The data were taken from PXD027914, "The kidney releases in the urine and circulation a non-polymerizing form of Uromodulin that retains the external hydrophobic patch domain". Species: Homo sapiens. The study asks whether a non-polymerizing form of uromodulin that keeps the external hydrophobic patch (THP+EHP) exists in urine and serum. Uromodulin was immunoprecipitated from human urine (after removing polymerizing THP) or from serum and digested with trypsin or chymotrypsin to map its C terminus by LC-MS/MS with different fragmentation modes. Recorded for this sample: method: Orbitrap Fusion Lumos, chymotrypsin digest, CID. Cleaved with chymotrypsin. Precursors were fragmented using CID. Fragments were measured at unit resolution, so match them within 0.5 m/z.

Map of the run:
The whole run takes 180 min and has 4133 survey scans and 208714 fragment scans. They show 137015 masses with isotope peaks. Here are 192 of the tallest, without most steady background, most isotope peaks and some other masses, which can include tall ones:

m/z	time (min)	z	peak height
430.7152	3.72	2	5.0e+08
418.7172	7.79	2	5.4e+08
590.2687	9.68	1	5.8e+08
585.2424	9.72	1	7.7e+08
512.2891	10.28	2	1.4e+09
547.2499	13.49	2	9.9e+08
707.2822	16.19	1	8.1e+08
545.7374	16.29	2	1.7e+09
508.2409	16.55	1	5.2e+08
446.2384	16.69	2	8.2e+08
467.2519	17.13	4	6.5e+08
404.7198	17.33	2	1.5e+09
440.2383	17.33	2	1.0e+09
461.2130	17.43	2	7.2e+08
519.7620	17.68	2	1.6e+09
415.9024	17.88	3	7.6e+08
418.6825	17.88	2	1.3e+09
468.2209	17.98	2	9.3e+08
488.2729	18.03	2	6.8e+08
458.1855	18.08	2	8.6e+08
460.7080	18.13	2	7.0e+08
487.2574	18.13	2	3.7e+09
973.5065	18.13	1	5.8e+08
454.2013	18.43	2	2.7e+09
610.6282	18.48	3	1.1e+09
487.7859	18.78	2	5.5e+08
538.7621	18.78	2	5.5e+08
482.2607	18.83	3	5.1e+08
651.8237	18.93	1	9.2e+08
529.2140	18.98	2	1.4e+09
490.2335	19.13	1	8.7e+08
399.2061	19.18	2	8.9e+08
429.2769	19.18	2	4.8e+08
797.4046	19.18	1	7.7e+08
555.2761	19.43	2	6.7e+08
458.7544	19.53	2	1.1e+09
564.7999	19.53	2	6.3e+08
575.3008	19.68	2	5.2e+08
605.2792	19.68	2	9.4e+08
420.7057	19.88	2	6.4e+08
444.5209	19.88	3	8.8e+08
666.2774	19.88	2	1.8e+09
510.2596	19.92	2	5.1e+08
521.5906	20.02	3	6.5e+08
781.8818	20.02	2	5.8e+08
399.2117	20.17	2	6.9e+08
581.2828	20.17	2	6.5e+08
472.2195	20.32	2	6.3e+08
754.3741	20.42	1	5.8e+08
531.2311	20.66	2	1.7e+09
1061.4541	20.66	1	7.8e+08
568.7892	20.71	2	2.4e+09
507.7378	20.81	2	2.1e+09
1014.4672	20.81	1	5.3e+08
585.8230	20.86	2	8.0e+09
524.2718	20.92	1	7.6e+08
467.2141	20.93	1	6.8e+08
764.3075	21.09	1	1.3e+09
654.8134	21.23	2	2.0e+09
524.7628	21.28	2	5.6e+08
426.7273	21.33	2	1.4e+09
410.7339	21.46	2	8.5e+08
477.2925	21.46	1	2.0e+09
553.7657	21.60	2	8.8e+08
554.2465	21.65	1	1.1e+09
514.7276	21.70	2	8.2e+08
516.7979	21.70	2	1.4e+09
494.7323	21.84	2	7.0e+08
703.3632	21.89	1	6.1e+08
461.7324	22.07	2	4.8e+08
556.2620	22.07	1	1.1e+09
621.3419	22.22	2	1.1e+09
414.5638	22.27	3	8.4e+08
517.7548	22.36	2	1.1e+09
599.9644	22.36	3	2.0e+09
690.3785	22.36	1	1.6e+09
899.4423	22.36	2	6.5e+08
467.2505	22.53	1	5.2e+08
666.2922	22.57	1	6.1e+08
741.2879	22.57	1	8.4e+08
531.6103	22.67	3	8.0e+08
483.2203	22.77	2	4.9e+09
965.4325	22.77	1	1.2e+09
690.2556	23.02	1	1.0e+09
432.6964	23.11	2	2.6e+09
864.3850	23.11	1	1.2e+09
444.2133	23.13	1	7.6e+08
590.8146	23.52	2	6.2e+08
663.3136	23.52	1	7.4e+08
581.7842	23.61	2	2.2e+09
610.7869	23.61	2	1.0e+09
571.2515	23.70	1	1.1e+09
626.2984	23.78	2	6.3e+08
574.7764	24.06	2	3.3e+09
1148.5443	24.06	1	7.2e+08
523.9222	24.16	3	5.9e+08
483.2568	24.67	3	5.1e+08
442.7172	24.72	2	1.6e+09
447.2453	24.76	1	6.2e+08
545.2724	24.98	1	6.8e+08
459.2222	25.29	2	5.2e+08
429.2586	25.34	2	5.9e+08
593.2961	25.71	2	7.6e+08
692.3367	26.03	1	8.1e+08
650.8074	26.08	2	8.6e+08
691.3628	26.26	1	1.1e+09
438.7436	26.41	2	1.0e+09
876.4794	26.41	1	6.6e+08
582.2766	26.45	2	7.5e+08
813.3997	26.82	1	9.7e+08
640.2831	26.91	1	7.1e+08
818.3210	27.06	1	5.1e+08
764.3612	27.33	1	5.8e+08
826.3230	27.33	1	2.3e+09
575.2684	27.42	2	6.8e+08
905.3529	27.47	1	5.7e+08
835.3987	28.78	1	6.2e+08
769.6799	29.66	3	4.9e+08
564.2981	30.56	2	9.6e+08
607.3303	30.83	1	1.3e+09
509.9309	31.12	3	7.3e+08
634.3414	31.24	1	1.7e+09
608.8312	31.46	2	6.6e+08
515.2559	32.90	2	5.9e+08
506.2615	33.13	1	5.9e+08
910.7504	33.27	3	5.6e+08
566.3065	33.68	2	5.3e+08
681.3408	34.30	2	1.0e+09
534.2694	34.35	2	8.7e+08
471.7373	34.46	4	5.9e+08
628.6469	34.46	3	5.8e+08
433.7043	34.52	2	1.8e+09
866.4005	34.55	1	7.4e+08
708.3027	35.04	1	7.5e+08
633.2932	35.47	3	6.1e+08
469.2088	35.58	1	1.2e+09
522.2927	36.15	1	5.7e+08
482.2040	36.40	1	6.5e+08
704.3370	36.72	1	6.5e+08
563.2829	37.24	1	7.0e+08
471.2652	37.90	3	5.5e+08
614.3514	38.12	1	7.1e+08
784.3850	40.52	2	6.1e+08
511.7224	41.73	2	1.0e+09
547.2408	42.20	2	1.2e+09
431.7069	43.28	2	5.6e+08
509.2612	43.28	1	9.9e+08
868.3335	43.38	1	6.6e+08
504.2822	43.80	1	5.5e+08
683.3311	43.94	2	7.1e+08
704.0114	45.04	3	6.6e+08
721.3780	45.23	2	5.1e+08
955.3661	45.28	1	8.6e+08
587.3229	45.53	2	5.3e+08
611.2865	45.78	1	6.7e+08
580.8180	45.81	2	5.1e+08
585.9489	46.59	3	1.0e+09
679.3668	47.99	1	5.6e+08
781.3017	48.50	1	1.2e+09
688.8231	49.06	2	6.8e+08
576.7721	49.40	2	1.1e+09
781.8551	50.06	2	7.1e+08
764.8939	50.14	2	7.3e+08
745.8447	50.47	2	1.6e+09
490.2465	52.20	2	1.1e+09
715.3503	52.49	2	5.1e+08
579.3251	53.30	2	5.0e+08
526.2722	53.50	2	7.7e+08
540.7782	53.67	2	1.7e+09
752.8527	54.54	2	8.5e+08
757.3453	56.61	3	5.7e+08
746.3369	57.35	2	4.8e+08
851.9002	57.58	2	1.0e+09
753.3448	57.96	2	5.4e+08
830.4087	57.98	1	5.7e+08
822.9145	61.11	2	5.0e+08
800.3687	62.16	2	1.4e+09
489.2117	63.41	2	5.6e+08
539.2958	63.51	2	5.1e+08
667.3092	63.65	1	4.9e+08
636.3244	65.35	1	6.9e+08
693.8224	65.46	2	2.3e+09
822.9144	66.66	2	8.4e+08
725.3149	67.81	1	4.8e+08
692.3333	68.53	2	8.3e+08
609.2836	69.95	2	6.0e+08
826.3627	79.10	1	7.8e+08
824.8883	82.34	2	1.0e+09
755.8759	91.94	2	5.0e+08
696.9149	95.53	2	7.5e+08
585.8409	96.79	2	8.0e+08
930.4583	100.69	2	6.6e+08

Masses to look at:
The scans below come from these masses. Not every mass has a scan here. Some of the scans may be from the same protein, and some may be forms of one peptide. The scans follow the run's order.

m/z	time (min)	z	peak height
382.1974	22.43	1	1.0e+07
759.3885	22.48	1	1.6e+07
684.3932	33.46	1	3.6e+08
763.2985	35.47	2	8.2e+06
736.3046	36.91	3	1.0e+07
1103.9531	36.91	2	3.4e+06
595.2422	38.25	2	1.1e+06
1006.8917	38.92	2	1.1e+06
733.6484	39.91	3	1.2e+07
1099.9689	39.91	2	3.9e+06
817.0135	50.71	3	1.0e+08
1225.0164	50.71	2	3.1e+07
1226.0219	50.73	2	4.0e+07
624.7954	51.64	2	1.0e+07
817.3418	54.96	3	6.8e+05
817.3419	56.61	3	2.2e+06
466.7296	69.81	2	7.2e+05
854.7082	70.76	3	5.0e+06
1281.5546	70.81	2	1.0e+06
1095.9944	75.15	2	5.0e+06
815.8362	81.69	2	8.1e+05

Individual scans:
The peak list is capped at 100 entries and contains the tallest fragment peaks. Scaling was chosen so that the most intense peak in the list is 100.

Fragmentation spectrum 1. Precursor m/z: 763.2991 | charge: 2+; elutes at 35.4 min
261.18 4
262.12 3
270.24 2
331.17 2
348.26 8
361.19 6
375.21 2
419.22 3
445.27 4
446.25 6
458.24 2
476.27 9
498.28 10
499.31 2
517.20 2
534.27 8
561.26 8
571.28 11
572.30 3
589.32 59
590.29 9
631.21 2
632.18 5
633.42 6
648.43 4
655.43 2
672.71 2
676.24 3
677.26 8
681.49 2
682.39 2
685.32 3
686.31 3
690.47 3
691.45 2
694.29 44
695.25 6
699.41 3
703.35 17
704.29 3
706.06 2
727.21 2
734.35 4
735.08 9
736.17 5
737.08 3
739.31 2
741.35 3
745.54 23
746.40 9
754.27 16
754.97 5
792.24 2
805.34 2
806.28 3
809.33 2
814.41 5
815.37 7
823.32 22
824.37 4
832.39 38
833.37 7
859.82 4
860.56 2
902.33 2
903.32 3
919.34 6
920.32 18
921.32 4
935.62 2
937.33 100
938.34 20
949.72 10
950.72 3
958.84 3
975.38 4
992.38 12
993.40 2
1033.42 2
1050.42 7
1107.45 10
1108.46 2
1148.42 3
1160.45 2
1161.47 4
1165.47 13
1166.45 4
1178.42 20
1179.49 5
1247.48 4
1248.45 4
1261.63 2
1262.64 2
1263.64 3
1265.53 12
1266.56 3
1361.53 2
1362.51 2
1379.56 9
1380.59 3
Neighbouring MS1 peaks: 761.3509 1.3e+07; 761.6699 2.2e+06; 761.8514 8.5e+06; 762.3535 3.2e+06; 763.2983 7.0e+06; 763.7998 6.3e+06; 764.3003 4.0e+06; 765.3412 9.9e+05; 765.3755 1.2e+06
Peaks accounted for: 261.18 (y2), 331.17 (y3-17), 348.26 (y3), 361.19 (b3), 419.22 (y4), 458.24 (b4-18), 476.27 (b4), 517.20 (y5-17), 534.27 (y5), 561.26 (a5), 571.28 (b5-18), 589.32 (b5), 590.29 (b5 iso1), 676.24 (y6-18), 677.26 (y6-17), 685.32 (b6-18), 694.29 (y6), 695.25 (y6 iso1), 703.35 (b6), 704.29 (b6 iso1), 754.27 (prec-18(2+)), 805.34 (y7-18), 806.28 (y7-17), 814.41 (b7-18), 815.37 (b7-17), 823.32 (y7), 824.37 (y7 iso1), 832.39 (b7), 833.37 (b7 iso1), 919.34 (y8-18), 920.32 (y8-17), 921.32 (y8-17 iso1), 937.33 (y8), 938.34 (y8 iso1), 975.38 (b8-17), 992.38 (b8), 993.40 (b8 iso1), 1033.42 (y9-17), 1050.42 (y9), 1107.45 (b9), 1108.46 (b9 iso1), 1148.42 (y10-17), 1160.45 (b10-18), 1161.47 (b10-17), 1165.47 (y10), 1166.45 (y10 iso1), 1178.42 (b10), 1179.49 (b10 iso1), 1248.45 (b11-17), 1265.53 (b11), 1266.56 (b11 iso1), 1361.53 (b12-18), 1362.51 (b12-17), 1379.56 (b12), 1380.59 (b12 iso1)
Best candidate: TC[+57.0215]VDINEC[+57.0215]DASNQ, probability 0.99

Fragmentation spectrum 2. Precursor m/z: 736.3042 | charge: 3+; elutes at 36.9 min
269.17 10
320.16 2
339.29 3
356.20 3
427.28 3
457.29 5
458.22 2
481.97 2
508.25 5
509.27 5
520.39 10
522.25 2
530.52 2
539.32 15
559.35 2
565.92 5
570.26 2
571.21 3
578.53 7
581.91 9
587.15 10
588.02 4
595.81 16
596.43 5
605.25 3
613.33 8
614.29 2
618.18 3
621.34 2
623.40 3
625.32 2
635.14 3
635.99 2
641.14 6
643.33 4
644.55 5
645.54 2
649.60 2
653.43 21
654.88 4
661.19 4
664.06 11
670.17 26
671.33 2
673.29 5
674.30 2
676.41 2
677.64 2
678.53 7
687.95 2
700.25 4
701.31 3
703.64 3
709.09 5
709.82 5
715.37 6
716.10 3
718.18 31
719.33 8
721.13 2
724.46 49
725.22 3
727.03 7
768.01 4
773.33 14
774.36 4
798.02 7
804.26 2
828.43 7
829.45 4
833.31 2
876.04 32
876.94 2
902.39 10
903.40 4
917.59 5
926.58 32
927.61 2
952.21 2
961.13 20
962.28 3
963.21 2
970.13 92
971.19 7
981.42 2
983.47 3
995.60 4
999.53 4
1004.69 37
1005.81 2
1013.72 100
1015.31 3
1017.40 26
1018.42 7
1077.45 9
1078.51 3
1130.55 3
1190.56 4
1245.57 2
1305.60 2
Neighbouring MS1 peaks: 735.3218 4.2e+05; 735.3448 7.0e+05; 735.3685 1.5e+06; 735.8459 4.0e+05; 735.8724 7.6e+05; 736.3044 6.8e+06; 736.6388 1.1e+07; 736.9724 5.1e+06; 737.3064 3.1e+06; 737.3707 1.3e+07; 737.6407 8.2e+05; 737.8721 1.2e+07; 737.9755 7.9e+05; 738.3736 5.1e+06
Peaks accounted for: 269.17 (y2), 356.20 (y3), 457.29 (y4), 539.32 (b9(2+)), 559.35 (b5), 565.92 (y9(2+)), 587.15 (b10-18(2+) or b10-17(2+)), 595.81 (b10(2+)), 613.33 (y5), 623.40 (y10(2+)), 653.43 (b11(2+)), 673.29 (b6), 674.30 (b6 iso1), 718.18 (b12(2+)), 768.01 (y12(2+)), 773.33 (y6), 774.36 (y6 iso1), 876.04 (b14(2+)), 902.39 (y7), 903.40 (y7 iso1), 926.58 (b15(2+)), 961.13 (b16-18(2+)), 970.13 (b16(2+)), 1004.69 (b17-18(2+)), 1013.72 (b17(2+)), 1017.40 (y8), 1018.42 (y8 iso1), 1077.45 (b9), 1078.51 (b9 iso1), 1130.55 (y9), 1190.56 (b10), 1245.57 (y10), 1305.60 (b11)
Best candidate: SSDRLNC[+57.0215]EDIDEC[+57.0215]RTSSY, probability 0.99

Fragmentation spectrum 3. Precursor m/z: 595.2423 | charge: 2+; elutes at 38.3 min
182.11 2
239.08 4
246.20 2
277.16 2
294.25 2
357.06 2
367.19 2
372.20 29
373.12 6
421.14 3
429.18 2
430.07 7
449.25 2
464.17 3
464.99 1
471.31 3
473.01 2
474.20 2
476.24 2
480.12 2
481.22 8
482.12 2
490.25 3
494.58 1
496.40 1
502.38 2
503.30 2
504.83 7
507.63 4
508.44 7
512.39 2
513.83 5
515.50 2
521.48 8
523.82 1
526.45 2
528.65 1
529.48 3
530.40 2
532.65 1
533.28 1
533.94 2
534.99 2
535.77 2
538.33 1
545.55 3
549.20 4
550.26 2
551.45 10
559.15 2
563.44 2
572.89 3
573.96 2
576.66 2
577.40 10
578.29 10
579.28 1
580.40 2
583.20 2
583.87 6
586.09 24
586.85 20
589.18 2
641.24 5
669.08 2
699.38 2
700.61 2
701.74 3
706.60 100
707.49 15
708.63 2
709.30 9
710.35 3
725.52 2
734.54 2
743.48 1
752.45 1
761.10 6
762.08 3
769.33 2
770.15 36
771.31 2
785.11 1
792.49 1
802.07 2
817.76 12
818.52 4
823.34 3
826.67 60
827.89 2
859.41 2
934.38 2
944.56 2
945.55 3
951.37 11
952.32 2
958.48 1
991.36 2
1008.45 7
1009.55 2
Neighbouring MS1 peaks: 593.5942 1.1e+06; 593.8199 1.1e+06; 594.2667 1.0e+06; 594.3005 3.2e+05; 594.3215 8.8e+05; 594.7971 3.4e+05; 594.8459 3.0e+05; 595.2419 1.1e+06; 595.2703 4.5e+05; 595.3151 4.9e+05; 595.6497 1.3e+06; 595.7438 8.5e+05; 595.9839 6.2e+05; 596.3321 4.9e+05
Peaks accounted for: 239.08 (y2), 367.19 (y3), 421.14 (b3), 464.17 (y4-17), 481.22 (y4), 482.12 (y4 iso1), 549.20 (b4), 550.26 (b4 iso1), 586.09 (prec-18(2+)), 641.24 (y5), 709.30 (b5), 710.35 (b5 iso1), 769.33 (y6), 823.34 (b6), 951.37 (b7), 952.32 (b7 iso1), 1008.45 (b8), 1009.55 (b8 iso1)
Best candidate: FIC[+57.0215]QC[+57.0215]NQGY, probability 0.90

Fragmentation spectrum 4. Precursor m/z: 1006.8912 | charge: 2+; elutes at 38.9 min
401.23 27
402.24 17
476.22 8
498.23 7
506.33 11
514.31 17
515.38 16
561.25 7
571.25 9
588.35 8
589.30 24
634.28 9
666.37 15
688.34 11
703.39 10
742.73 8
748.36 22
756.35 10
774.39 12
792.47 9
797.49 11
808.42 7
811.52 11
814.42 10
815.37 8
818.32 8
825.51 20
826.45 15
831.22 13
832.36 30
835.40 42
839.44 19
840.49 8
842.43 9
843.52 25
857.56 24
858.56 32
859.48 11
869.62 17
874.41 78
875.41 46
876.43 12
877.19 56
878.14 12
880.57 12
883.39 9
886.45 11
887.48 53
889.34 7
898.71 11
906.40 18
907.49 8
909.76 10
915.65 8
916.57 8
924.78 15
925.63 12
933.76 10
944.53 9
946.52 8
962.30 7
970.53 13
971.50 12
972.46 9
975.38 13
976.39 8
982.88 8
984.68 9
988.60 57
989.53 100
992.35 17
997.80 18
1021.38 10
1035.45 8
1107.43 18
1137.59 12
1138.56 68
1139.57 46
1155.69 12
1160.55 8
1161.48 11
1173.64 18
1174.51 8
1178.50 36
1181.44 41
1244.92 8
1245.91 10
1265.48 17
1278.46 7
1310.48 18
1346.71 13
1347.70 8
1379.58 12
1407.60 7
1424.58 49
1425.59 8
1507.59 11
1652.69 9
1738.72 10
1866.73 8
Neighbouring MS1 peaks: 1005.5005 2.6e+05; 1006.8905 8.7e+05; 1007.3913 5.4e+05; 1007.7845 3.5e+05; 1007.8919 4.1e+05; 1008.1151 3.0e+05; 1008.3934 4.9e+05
Compared with scan 1, the neutral mass is about 487.18 Da heavier. Shared peaks include scan 1's b5, b6, b7, b8, b9, b10, b11 and b12. Shifted by that mass: scan 1's y2 to 748.36 (y6 here), y3 to 835.40 (y7 here), y4 to 906.40 (y8 here), y5 to 1021.38 (y9 here), y6 to 1181.44 (y10 here).
Peaks accounted for: 476.22 (b4), 506.33 (y4), 561.25 (a5), 571.25 (b5-18), 589.30 (b5), 634.28 (y5), 703.39 (b6), 748.36 (y6), 814.42 (b7-18), 818.32 (y7-17), 832.36 (b7), 835.40 (y7), 889.34 (y8-17), 906.40 (y8), 907.49 (y8 iso1), 975.38 (b8-17), 976.39 (b8-17 iso1), 992.35 (b8), 997.80 (prec-18(2+)), 1021.38 (y9), 1107.43 (b9), 1160.55 (b10-18), 1161.48 (b10-17), 1178.50 (b10), 1181.44 (y10), 1265.48 (b11), 1310.48 (y11), 1379.58 (b12), 1407.60 (y12-17), 1424.58 (y12), 1425.59 (y12 iso1), 1507.59 (b13), 1652.69 (y14), 1738.72 (b15), 1866.73 (b16)
Best candidate: TC[+57.0215]VDINEC[+57.0215]DASNQC[+57.0215]AQQ, probability 0.99

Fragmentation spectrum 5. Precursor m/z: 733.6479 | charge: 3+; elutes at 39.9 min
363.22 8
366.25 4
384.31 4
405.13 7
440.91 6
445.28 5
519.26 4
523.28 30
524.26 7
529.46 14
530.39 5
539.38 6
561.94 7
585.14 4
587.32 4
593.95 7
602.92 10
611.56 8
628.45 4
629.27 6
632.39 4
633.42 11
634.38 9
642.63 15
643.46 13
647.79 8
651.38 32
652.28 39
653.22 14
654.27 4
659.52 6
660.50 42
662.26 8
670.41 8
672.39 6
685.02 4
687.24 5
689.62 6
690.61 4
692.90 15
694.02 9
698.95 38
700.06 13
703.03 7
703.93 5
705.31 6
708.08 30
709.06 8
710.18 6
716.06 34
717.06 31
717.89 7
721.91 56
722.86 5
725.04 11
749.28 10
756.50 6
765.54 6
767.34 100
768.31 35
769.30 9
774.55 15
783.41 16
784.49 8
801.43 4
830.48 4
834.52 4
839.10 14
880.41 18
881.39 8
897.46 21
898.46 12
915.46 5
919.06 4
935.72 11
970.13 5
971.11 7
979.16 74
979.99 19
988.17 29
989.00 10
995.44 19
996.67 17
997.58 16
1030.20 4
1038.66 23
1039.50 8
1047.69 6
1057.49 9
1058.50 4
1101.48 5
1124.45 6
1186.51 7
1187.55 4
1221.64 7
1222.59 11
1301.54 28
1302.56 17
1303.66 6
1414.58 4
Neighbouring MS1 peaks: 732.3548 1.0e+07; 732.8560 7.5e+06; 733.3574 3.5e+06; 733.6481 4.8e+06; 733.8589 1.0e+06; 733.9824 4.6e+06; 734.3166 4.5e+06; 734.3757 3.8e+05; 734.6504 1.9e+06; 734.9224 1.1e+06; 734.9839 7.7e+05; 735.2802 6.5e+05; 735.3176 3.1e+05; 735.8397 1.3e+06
Peaks accounted for: 363.22 (y3), 523.28 (y4), 524.26 (y4 iso1), 529.46 (b9-18(2+)), 602.92 (b10(2+)), 642.63 (y10(2+)), 651.38 (b11-18(2+)), 652.28 (y5), 653.22 (y5 iso1), 660.50 (b11(2+)), 670.41 (b6-18), 698.95 (b17(3+)), 708.08 (b12-18(2+)), 749.28 (y6-18), 756.50 (y12(2+)), 767.34 (y6), 768.31 (y6 iso1), 774.55 (b13(2+)), 783.41 (b7-18), 801.43 (b7), 834.52 (y13(2+)), 839.10 (b14(2+)), 880.41 (y7), 881.39 (y7 iso1), 897.46 (b8-18), 915.46 (b8), 919.06 (b15(2+)), 935.72 (y15(2+)), 979.16 (y16(2+)), 988.17 (b16-18(2+)), 995.44 (y8), 1038.66 (b17-18(2+)), 1057.49 (b9-18), 1124.45 (y9), 1186.51 (b10-18), 1301.54 (b11-18), 1302.56 (b11-18 iso1)
Best candidate: ELSSDRLNC[+57.0215]EDIDEC[+57.0215]RTS, probability 0.99

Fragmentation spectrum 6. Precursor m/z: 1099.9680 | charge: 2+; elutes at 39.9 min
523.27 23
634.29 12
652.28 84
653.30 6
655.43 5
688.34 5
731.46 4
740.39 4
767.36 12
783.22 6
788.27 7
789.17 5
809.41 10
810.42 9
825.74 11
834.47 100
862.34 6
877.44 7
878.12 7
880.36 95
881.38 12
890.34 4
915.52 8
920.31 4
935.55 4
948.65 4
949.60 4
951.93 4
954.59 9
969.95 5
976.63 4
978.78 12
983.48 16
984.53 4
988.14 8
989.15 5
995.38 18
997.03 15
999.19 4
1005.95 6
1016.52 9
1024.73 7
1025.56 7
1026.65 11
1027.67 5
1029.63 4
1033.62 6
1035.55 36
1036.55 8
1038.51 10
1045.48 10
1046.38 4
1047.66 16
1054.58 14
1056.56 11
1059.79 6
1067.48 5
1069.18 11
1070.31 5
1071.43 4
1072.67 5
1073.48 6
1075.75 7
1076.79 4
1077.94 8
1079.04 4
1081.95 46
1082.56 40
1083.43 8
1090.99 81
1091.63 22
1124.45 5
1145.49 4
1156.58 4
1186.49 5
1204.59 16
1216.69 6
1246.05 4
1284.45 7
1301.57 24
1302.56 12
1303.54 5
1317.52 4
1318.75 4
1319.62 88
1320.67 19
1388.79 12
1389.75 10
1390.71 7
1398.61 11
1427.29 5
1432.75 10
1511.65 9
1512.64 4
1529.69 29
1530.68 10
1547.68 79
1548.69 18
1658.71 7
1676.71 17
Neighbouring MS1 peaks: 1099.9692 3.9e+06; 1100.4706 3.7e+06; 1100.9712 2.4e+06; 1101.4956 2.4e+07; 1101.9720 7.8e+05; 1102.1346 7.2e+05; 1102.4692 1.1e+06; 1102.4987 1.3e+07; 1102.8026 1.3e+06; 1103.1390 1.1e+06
Same neutral mass as scan 5, in a different charge state and at about the same time. The peaks in common include scan 5's b8, y4, y5, y6, y7, y8, y9 and y13(2+).
Peaks accounted for: 523.27 (y4), 634.29 (y5-18), 652.28 (y5), 653.30 (y5 iso1), 688.34 (b6), 767.36 (y6), 834.47 (y13(2+)), 862.34 (y7-18), 880.36 (y7), 881.38 (y7 iso1), 915.52 (b8), 995.38 (y8), 997.03 (b16(2+)), 1026.65 (y17-18(2+)), 1035.55 (y17(2+)), 1047.66 (b17(2+)), 1090.99 (prec-18(2+)), 1124.45 (y9), 1186.49 (b10-18), 1204.59 (b10), 1284.45 (y10), 1301.57 (b11-18), 1319.62 (b11), 1320.67 (b11 iso1), 1398.61 (y11), 1432.75 (b12), 1511.65 (y12), 1512.64 (y12 iso1), 1529.69 (b13-18), 1547.68 (b13), 1548.69 (b13 iso1), 1658.71 (b14-18), 1676.71 (b14)
Best candidate: ELSSDRLNC[+57.0215]EDIDEC[+57.0215]RTS, probability 0.99

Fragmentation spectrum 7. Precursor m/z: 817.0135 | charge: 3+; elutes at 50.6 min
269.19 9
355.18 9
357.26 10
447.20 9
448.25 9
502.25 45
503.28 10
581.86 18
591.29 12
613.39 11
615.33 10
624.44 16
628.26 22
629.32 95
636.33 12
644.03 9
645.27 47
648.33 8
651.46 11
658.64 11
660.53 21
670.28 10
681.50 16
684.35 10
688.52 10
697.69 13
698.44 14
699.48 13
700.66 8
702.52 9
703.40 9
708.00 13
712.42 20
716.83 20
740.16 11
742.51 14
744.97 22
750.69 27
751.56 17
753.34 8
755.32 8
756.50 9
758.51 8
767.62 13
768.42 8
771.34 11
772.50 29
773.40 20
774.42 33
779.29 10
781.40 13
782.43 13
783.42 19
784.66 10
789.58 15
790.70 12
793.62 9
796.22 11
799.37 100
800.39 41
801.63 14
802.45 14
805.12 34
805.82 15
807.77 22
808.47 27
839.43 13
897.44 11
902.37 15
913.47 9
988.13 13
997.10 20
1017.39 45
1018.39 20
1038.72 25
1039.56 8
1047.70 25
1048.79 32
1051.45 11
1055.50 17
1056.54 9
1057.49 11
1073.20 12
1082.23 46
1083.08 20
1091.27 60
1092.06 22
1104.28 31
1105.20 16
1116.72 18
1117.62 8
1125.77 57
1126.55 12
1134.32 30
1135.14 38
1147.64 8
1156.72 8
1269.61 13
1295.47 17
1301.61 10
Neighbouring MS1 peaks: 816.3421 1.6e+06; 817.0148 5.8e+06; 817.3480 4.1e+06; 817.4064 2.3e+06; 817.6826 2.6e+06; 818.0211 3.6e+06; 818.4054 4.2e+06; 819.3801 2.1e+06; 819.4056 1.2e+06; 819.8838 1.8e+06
Compared with scan 2, this peptide measures about 242.13 Da heavier. The peaks in common include that scan's y2, y5, y7 and y8. Moved by the same mass, divided by the ion's charge: that scan's b9(2+) to 660.53 (b11(2+) here), b10(2+) to 716.83 (b12(2+) here), b11(2+) to 774.42 (b13(2+) here), b14(2+) to 997.10 (b16(2+) here), b15(2+) to 1047.70 (b17(2+) here).
Peaks accounted for: 269.19 (y2), 613.39 (y5), 660.53 (b11(2+)), 670.28 (b6-18), 716.83 (b12(2+)), 755.32 (y6-18), 774.42 (b13(2+)), 783.42 (b7-18), 897.44 (b8-18), 902.37 (y7), 997.10 (b16(2+)), 1017.39 (y8), 1018.39 (y8 iso1), 1047.70 (b17(2+)), 1057.49 (b9-18), 1082.23 (b18-18(2+)), 1091.27 (b18(2+)), 1104.28 (y18(2+)), 1134.32 (b19(2+))
Best candidate: ELSSDRLNC[+57.0215]EDIDEC[+57.0215]RTSSY, probability 0.99

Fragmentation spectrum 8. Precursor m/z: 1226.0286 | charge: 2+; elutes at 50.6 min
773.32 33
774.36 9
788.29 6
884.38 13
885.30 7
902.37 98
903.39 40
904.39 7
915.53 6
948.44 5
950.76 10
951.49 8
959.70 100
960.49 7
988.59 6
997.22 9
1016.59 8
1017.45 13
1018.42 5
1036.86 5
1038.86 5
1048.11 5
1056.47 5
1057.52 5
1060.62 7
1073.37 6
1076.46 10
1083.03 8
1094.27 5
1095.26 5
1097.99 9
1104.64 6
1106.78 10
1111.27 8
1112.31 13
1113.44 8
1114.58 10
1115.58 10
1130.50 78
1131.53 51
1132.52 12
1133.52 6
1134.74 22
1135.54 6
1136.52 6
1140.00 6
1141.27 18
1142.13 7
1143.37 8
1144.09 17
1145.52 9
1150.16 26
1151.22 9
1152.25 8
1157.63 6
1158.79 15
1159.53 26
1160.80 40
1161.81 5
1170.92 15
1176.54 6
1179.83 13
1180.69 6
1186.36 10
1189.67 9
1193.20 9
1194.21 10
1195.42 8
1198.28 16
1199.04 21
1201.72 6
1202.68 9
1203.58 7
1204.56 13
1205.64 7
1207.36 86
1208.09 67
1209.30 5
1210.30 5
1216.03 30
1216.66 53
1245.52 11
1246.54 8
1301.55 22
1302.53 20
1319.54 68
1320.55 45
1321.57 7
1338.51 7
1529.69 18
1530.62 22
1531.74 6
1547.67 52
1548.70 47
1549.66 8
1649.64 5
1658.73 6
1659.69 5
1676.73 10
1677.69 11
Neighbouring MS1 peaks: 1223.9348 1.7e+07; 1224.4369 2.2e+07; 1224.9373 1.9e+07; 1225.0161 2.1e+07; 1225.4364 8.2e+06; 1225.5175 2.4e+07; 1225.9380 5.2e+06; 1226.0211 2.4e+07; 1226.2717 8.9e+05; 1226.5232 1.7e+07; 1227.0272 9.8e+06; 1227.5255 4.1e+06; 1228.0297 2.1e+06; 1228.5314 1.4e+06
Peaks accounted for: 773.32 (y6), 774.36 (y6 iso1), 884.38 (y7-18), 902.37 (y7), 903.39 (y7 iso1), 915.53 (b8), 959.70 (y15(2+)), 1017.45 (y8), 1018.42 (y8 iso1), 1060.62 (y17(2+)), 1130.50 (y9), 1131.53 (y9 iso1), 1160.80 (y19(2+)), 1176.54 (a10), 1204.56 (b10), 1205.64 (b10 iso1), 1216.03 (prec-18(2+)), 1245.52 (y10), 1246.54 (y10 iso1), 1301.55 (b11-18), 1319.54 (b11), 1320.55 (b11 iso1), 1529.69 (b13-18), 1530.62 (b13-17), 1531.74 (b13-17 iso1), 1547.67 (b13), 1548.70 (b13 iso1), 1658.73 (b14-18), 1676.73 (b14), 1677.69 (b14 iso1)
Best candidate: ELSSDRLNC[+57.0215]EDIDEC[+57.0215]RTSSY isolated at M+2, probability 0.90

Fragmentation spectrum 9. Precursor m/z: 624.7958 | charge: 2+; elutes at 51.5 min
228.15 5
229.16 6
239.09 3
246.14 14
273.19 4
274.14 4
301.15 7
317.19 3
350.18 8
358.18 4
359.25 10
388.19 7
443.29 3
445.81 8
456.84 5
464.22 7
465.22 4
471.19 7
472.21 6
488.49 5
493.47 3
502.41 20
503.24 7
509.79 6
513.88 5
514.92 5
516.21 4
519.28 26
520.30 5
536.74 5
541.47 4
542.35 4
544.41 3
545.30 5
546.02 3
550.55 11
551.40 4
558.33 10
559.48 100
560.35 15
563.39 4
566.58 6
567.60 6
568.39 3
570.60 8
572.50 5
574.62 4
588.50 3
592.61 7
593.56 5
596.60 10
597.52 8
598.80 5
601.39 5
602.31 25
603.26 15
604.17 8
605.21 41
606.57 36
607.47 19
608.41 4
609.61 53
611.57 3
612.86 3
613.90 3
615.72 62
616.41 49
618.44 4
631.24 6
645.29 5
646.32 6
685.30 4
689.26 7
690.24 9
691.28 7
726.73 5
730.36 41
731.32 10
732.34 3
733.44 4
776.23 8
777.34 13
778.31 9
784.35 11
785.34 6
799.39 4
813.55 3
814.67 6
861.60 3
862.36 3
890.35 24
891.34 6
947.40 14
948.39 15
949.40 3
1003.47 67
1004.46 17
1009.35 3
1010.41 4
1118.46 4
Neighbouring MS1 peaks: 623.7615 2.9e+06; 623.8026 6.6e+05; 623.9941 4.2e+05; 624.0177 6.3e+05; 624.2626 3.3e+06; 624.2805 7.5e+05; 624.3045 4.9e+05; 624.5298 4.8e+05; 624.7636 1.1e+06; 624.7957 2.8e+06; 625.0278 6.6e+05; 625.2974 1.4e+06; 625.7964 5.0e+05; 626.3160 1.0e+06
Peaks accounted for: 228.15 (y2-18), 229.16 (y2-17), 246.14 (y2), 317.19 (b2), 359.25 (y3), 388.19 (b3), 502.41 (b8(2+)), 503.24 (b4), 519.28 (y4), 520.30 (y4 iso1), 559.48 (b9(2+)), 615.72 (prec-18(2+)), 618.44 (y5), 631.24 (b5), 730.36 (b6), 731.32 (b6 iso1), 890.35 (b7), 891.34 (b7 iso1), 1003.47 (b8), 1004.46 (b8 iso1)
Best candidate: C[+57.0215]RADQVC[+57.0215]INL, probability 0.99

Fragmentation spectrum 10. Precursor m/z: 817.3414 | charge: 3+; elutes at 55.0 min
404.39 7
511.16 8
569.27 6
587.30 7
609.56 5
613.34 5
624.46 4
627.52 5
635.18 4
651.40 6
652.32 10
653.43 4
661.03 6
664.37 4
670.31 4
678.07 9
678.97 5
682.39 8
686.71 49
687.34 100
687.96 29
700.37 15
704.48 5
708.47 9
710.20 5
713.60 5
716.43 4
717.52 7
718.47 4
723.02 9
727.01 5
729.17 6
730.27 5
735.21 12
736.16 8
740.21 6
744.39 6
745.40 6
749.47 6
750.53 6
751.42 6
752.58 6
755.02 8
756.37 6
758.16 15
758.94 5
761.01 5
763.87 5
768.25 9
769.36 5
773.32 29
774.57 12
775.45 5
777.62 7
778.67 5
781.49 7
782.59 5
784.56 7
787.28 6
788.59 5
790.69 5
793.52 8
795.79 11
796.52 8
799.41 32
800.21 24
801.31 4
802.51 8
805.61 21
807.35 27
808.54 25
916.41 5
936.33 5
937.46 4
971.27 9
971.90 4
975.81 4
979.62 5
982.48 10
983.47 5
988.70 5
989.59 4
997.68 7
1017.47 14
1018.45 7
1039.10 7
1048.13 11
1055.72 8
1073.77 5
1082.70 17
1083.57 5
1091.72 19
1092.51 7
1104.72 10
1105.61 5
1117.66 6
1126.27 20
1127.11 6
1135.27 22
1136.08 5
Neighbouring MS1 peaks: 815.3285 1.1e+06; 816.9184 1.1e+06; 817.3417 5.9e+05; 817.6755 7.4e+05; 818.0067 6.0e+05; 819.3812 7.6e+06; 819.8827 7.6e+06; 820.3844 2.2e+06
Against scan 7, the neutral mass is about 0.98 Da heavier. Shared peaks include that scan's b17(2+), b18(2+), y5 and y18(2+).
Peaks accounted for: 613.34 (y5), 687.34 (y11(2+)), 708.47 (b12-18(2+)), 768.25 (y12(2+)), 773.32 (y6), 774.57 (y19(3+) or b13(2+)), 916.41 (b8), 1017.47 (y8 or y16(2+)), 1048.13 (b17(2+)), 1091.72 (b18(2+)), 1104.72 (y18(2+)), 1135.27 (b19(2+))
Best candidate: ELSSDRLN[+0.9840]C[+57.0215]EDIDEC[+57.0215]RTSSY, probability 0.90

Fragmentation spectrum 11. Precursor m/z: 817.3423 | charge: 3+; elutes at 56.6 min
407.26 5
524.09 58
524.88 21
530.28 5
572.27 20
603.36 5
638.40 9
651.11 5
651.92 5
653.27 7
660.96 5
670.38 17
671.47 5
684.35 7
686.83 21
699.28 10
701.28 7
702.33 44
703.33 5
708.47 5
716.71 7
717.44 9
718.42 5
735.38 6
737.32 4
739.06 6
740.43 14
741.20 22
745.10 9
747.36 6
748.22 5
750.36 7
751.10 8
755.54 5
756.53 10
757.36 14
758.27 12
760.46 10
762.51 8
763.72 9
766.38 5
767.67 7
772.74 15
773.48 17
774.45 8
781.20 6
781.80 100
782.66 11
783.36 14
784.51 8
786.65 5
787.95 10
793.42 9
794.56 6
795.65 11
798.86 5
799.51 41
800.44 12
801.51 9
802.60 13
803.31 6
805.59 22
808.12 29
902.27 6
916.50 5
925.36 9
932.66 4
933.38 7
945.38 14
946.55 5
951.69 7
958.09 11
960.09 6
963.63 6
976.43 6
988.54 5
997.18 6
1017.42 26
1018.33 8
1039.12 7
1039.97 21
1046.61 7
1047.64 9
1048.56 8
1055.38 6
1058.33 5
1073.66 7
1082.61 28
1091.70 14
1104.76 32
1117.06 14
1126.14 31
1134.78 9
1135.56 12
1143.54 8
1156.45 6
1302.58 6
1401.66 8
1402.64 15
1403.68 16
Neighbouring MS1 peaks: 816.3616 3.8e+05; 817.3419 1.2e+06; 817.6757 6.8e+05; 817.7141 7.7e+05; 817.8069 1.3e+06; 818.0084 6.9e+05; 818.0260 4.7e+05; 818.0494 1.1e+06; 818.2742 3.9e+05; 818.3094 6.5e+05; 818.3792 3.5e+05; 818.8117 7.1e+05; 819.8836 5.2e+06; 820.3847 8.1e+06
Same precursor as scan 10, but 2 min later. The peaks in common include scan 10's b8, b18(2+) and y18(2+).
Peaks accounted for: 603.36 (b10(2+)), 660.96 (b11(2+)), 670.38 (b6-18), 671.47 (b6-18 iso1), 699.28 (b17(3+)), 717.44 (b12(2+)), 773.48 (y6 or a7), 783.36 (b7-18), 784.51 (b7-18 iso1), 902.27 (y7), 916.50 (b8), 960.09 (y15(2+)), 1017.42 (y8 or y16(2+)), 1082.61 (b18-18(2+)), 1091.70 (b18(2+)), 1104.76 (y18(2+)), 1126.14 (b19-18(2+))
Best candidate: ELSSDRLN[+0.9840]C[+57.0215]EDIDEC[+57.0215]RTSSY, probability 0.98

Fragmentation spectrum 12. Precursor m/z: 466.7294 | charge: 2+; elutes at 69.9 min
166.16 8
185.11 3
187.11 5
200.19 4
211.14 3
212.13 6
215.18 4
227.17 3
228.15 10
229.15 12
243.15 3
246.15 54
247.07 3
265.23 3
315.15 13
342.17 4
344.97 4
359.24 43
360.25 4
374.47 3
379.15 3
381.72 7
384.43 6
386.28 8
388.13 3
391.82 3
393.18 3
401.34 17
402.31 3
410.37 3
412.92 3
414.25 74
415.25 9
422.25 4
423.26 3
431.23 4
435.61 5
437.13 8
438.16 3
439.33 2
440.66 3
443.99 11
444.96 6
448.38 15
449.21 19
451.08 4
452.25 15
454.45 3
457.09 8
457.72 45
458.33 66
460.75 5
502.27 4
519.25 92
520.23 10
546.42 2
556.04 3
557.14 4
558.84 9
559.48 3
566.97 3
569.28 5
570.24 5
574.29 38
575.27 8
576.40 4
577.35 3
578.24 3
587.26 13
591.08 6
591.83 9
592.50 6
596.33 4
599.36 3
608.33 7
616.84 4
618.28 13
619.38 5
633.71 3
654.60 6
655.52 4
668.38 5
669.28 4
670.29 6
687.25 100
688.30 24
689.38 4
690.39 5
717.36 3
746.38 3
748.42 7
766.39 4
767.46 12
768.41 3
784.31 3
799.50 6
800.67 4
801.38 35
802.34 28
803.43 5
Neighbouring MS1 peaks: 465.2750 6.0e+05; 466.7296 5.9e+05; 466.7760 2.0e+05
Compared with scan 9, the neutral mass is about 316.13 Da lighter. Recurring here: that scan's y2, y3, y4 and y5. Moved by the same mass: that scan's b4 to 187.11 (b2 here), b5 to 315.15 (b3 here), b6 to 414.25 (b4 here), b7 to 574.29 (b5 here), b8 to 687.25 (b6 here).
Peaks accounted for: 187.11 (b2), 228.15 (y2-18), 229.15 (y2-17), 246.15 (y2), 315.15 (b3), 342.17 (y3-17), 359.24 (y3), 360.25 (y3 iso1), 414.25 (b4), 415.25 (b4 iso1), 457.72 (prec-18(2+)), 502.27 (y4-17), 519.25 (y4), 520.23 (y4 iso1), 574.29 (b5), 575.27 (b5 iso1), 618.28 (y5), 619.38 (y5 iso1), 670.29 (b6-17), 687.25 (b6), 688.30 (b6 iso1), 746.38 (y6), 784.31 (b7-17), 801.38 (b7)
Best candidate: ADQVC[+57.0215]INL, probability 0.99

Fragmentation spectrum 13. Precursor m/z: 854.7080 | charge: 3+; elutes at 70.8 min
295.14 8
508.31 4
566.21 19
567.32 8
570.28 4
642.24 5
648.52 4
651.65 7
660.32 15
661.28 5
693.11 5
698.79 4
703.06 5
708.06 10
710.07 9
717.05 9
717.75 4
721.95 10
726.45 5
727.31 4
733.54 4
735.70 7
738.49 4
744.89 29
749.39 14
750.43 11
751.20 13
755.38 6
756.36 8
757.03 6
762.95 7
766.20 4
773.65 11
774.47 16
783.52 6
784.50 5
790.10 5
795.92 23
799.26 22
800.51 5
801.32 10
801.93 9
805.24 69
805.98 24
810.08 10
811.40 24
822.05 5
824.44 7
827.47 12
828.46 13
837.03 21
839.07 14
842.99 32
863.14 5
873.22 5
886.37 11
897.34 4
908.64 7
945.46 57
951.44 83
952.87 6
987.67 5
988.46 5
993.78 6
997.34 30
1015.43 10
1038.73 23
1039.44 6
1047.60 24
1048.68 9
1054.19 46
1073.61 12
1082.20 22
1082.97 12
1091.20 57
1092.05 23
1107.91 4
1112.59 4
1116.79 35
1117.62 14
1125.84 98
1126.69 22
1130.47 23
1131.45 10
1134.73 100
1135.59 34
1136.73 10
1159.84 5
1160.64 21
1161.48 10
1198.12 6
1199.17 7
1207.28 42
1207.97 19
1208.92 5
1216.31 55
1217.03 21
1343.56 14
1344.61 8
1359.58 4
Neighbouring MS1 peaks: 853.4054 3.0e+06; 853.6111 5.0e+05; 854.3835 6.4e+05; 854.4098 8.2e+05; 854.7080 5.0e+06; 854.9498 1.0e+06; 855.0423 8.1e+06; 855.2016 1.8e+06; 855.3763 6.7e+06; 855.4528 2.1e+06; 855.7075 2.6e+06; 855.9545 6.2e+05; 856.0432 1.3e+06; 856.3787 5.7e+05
Compared with scan 7, this peptide measures about 113.08 Da heavier. The peaks in common include that scan's b12(2+), b13(2+), b17(2+), b18(2+) and b19(2+). Shifted by that mass, divided by the ion's charge: scan 7's y5 to 726.45 (y6 here), y7 to 1015.43 (y8 here), y8 to 1130.47 (y9 here), y18(2+) to 1160.64 (y19(2+) here).
Peaks accounted for: 295.14 (y2), 508.31 (y8(2+)), 570.28 (y5), 660.32 (b11(2+) or a6), 708.06 (b12-18(2+)), 717.05 (b12(2+)), 726.45 (y6), 774.47 (b13(2+)), 801.32 (b7), 824.44 (y13(2+)), 839.07 (b14(2+)), 886.37 (y7), 997.34 (y8-18 or b16(2+)), 1015.43 (y8), 1047.60 (b17(2+)), 1073.61 (y17(2+)), 1082.20 (b18-18(2+)), 1091.20 (b18(2+)), 1116.79 (y18(2+)), 1130.47 (y9), 1131.45 (y9 iso1), 1134.73 (b19(2+)), 1160.64 (y19(2+)), 1207.28 (b20-18(2+)), 1216.31 (b20(2+)), 1217.03 (y20(2+))
Best candidate: ELSSDRLNC[+57.0215]EDIDEC[+57.0215]RTSSYL, probability 0.99

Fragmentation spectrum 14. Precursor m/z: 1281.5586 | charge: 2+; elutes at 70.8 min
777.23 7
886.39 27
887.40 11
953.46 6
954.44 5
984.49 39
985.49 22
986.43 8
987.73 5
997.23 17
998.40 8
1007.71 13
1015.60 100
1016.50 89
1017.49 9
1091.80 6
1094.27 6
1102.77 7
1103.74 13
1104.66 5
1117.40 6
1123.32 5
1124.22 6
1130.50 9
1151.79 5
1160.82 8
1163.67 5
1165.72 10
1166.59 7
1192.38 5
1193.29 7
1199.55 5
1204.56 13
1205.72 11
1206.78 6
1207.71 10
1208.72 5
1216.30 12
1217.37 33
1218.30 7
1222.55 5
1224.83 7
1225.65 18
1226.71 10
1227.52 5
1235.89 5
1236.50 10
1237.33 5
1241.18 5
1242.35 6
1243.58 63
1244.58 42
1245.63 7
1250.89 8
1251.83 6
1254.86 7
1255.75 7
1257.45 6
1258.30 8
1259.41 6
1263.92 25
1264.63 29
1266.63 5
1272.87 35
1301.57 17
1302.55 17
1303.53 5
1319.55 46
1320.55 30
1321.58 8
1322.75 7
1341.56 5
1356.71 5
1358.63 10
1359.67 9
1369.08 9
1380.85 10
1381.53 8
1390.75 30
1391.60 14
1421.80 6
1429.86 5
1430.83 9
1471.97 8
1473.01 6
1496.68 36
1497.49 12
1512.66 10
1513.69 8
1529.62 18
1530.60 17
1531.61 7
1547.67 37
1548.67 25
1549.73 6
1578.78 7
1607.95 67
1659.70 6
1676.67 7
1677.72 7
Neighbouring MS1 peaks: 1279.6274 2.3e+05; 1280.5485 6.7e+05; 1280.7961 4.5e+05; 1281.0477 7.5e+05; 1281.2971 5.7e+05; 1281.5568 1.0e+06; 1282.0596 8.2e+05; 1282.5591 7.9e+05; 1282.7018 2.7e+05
The same neutral mass as scan 13, at another charge and at about the same time. Shared peaks include scan 13's y7, y8, y9 and y20(2+).
Peaks accounted for: 886.39 (y7), 887.40 (y7 iso1), 1015.60 (y8), 1130.50 (y9), 1204.56 (b10), 1205.72 (b10 iso1), 1217.37 (y20(2+)), 1243.58 (y10), 1244.58 (y10 iso1), 1272.87 (prec-18(2+)), 1301.57 (b11-18), 1319.55 (b11), 1320.55 (b11 iso1), 1341.56 (y11-17), 1358.63 (y11), 1359.67 (y11 iso1), 1529.62 (b13-18), 1547.67 (b13), 1548.67 (b13 iso1), 1659.70 (b14-17), 1676.67 (b14), 1677.72 (b14 iso1)
Best candidate: ELSSDRLNC[+57.0215]EDIDEC[+57.0215]RTSSYL, probability 0.99

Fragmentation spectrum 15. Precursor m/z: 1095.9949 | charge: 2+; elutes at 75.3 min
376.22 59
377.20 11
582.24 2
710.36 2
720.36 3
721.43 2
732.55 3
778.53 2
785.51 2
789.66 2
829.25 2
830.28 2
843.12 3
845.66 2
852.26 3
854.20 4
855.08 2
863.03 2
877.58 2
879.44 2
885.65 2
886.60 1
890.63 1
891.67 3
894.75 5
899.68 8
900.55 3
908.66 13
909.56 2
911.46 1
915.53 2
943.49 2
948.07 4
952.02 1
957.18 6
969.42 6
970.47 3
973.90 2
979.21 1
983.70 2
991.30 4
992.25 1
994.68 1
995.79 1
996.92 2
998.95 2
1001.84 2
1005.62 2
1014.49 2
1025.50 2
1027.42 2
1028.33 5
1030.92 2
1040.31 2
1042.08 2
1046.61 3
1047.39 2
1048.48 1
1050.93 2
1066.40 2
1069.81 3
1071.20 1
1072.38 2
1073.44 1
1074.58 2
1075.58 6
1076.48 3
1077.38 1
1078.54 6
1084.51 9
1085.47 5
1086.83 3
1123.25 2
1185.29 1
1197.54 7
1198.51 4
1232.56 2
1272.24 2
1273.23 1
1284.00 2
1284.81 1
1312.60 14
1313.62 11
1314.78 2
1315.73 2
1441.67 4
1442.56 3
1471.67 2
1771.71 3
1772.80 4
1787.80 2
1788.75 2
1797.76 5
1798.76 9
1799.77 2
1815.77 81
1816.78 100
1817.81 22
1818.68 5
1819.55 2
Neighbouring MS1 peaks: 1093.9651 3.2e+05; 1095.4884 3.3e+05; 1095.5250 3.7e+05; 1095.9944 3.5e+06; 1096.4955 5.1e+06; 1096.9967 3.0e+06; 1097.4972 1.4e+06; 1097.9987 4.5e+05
Peaks accounted for: 376.22 (y3), 377.20 (y3 iso1), 582.24 (b5), 710.36 (b6), 899.68 (b15-18(2+)), 908.66 (b15(2+)), 969.42 (b8), 970.47 (b8 iso1), 1084.51 (b9), 1085.47 (b9 iso1), 1197.54 (b10), 1198.51 (b10 iso1), 1312.60 (b11), 1313.62 (b11 iso1), 1441.67 (b12), 1442.56 (b12 iso1), 1787.80 (a15), 1797.76 (b15-18), 1798.76 (b15-17), 1799.77 (b15-17 iso1), 1815.77 (b15), 1816.78 (b15 iso1)
Best candidate: [-17.0265]-QKRGEQC[+57.0215]VDIDEC[+57.0215]TIPPY, probability 0.99

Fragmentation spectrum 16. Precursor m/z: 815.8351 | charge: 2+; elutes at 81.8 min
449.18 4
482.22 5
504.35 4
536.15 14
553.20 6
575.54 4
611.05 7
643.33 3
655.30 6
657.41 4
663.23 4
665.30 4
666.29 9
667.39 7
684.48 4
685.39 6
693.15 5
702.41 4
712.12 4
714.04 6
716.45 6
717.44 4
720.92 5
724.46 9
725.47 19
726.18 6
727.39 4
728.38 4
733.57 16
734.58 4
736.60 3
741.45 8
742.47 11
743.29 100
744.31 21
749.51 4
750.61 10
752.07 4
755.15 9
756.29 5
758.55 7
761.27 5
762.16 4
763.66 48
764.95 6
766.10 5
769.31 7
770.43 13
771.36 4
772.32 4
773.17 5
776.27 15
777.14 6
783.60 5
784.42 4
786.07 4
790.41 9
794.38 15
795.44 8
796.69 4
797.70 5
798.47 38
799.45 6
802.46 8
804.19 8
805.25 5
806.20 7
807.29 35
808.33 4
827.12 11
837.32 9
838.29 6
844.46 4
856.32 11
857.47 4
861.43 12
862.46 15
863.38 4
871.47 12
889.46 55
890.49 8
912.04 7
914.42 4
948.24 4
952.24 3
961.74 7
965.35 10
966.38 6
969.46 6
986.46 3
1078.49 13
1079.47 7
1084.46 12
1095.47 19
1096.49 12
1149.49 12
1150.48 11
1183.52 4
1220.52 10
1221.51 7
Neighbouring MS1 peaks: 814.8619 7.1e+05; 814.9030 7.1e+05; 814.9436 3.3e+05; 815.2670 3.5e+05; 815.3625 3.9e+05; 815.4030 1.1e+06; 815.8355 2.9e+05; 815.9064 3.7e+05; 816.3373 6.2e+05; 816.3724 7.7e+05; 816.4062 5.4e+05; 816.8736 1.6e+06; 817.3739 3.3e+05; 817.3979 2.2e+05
Peaks accounted for: 449.18 (b3), 482.22 (y4), 536.15 (b4), 553.20 (y5), 666.29 (y6), 794.38 (y7), 795.44 (y7 iso1), 807.29 (prec-18(2+)), 837.32 (b7), 838.29 (b7 iso1), 965.35 (b8), 966.38 (b8 iso1), 1078.49 (b9), 1079.47 (b9 iso1), 1095.47 (y10), 1096.49 (y10 iso1), 1149.49 (b10), 1150.48 (b10 iso1), 1220.52 (b11), 1221.51 (b11 iso1)
Best candidate: C[+57.0215]QC[+57.0215]SPGFQLAANN[+0.9840]Y, probability 0.55; or C[+57.0215]QC[+57.0215]SPGFQLAAN[+0.9840]NY, probability 0.35
These differ only in where the modification sits.

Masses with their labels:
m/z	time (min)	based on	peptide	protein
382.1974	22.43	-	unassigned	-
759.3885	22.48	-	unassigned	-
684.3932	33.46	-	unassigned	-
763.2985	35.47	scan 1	TC[+57.0215]VDINEC[+57.0215]DASNQ	EFEMP1
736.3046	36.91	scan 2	SSDRLNC[+57.0215]EDIDEC[+57.0215]RTSSY	EFEMP1
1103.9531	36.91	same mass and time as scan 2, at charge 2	SSDRLNC[+57.0215]EDIDEC[+57.0215]RTSSY	EFEMP1
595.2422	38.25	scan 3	FIC[+57.0215]QC[+57.0215]NQGY	EFEMP1
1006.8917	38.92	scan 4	TC[+57.0215]VDINEC[+57.0215]DASNQC[+57.0215]AQQ	EFEMP1
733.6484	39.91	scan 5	ELSSDRLNC[+57.0215]EDIDEC[+57.0215]RTS	EFEMP1
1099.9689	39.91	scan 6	ELSSDRLNC[+57.0215]EDIDEC[+57.0215]RTS	EFEMP1
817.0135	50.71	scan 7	ELSSDRLNC[+57.0215]EDIDEC[+57.0215]RTSSY	EFEMP1
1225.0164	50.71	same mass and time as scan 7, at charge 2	ELSSDRLNC[+57.0215]EDIDEC[+57.0215]RTSSY	EFEMP1
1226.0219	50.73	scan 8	ELSSDRLNC[+57.0215]EDIDEC[+57.0215]RTSSY isolated at M+2	EFEMP1
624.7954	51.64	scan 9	C[+57.0215]RADQVC[+57.0215]INL	EFEMP1
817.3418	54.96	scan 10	ELSSDRLN[+0.9840]C[+57.0215]EDIDEC[+57.0215]RTSSY	EFEMP1
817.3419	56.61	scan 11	ELSSDRLN[+0.9840]C[+57.0215]EDIDEC[+57.0215]RTSSY	EFEMP1
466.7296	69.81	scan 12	ADQVC[+57.0215]INL	EFEMP1
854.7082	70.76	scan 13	ELSSDRLNC[+57.0215]EDIDEC[+57.0215]RTSSYL	EFEMP1
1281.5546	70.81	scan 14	ELSSDRLNC[+57.0215]EDIDEC[+57.0215]RTSSYL	EFEMP1
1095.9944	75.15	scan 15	[-17.0265]-QKRGEQC[+57.0215]VDIDEC[+57.0215]TIPPY	EFEMP1
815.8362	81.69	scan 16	C[+57.0215]QC[+57.0215]SPGFQLAANN[+0.9840]Y (site uncertain)	EFEMP1

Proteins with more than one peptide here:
- Scans 1, 2, 3, 4, 5, 6, 7, 8, 9, 10, 11, 12, 13, 14, 15 and 16: 11 peptides of EGF-containing fibulin-like extracellular matrix protein 1 (EFEMP1, Q12805). These scans cover residues 184-193, 206-223, 237-267 and 275-304 of its 493 residues.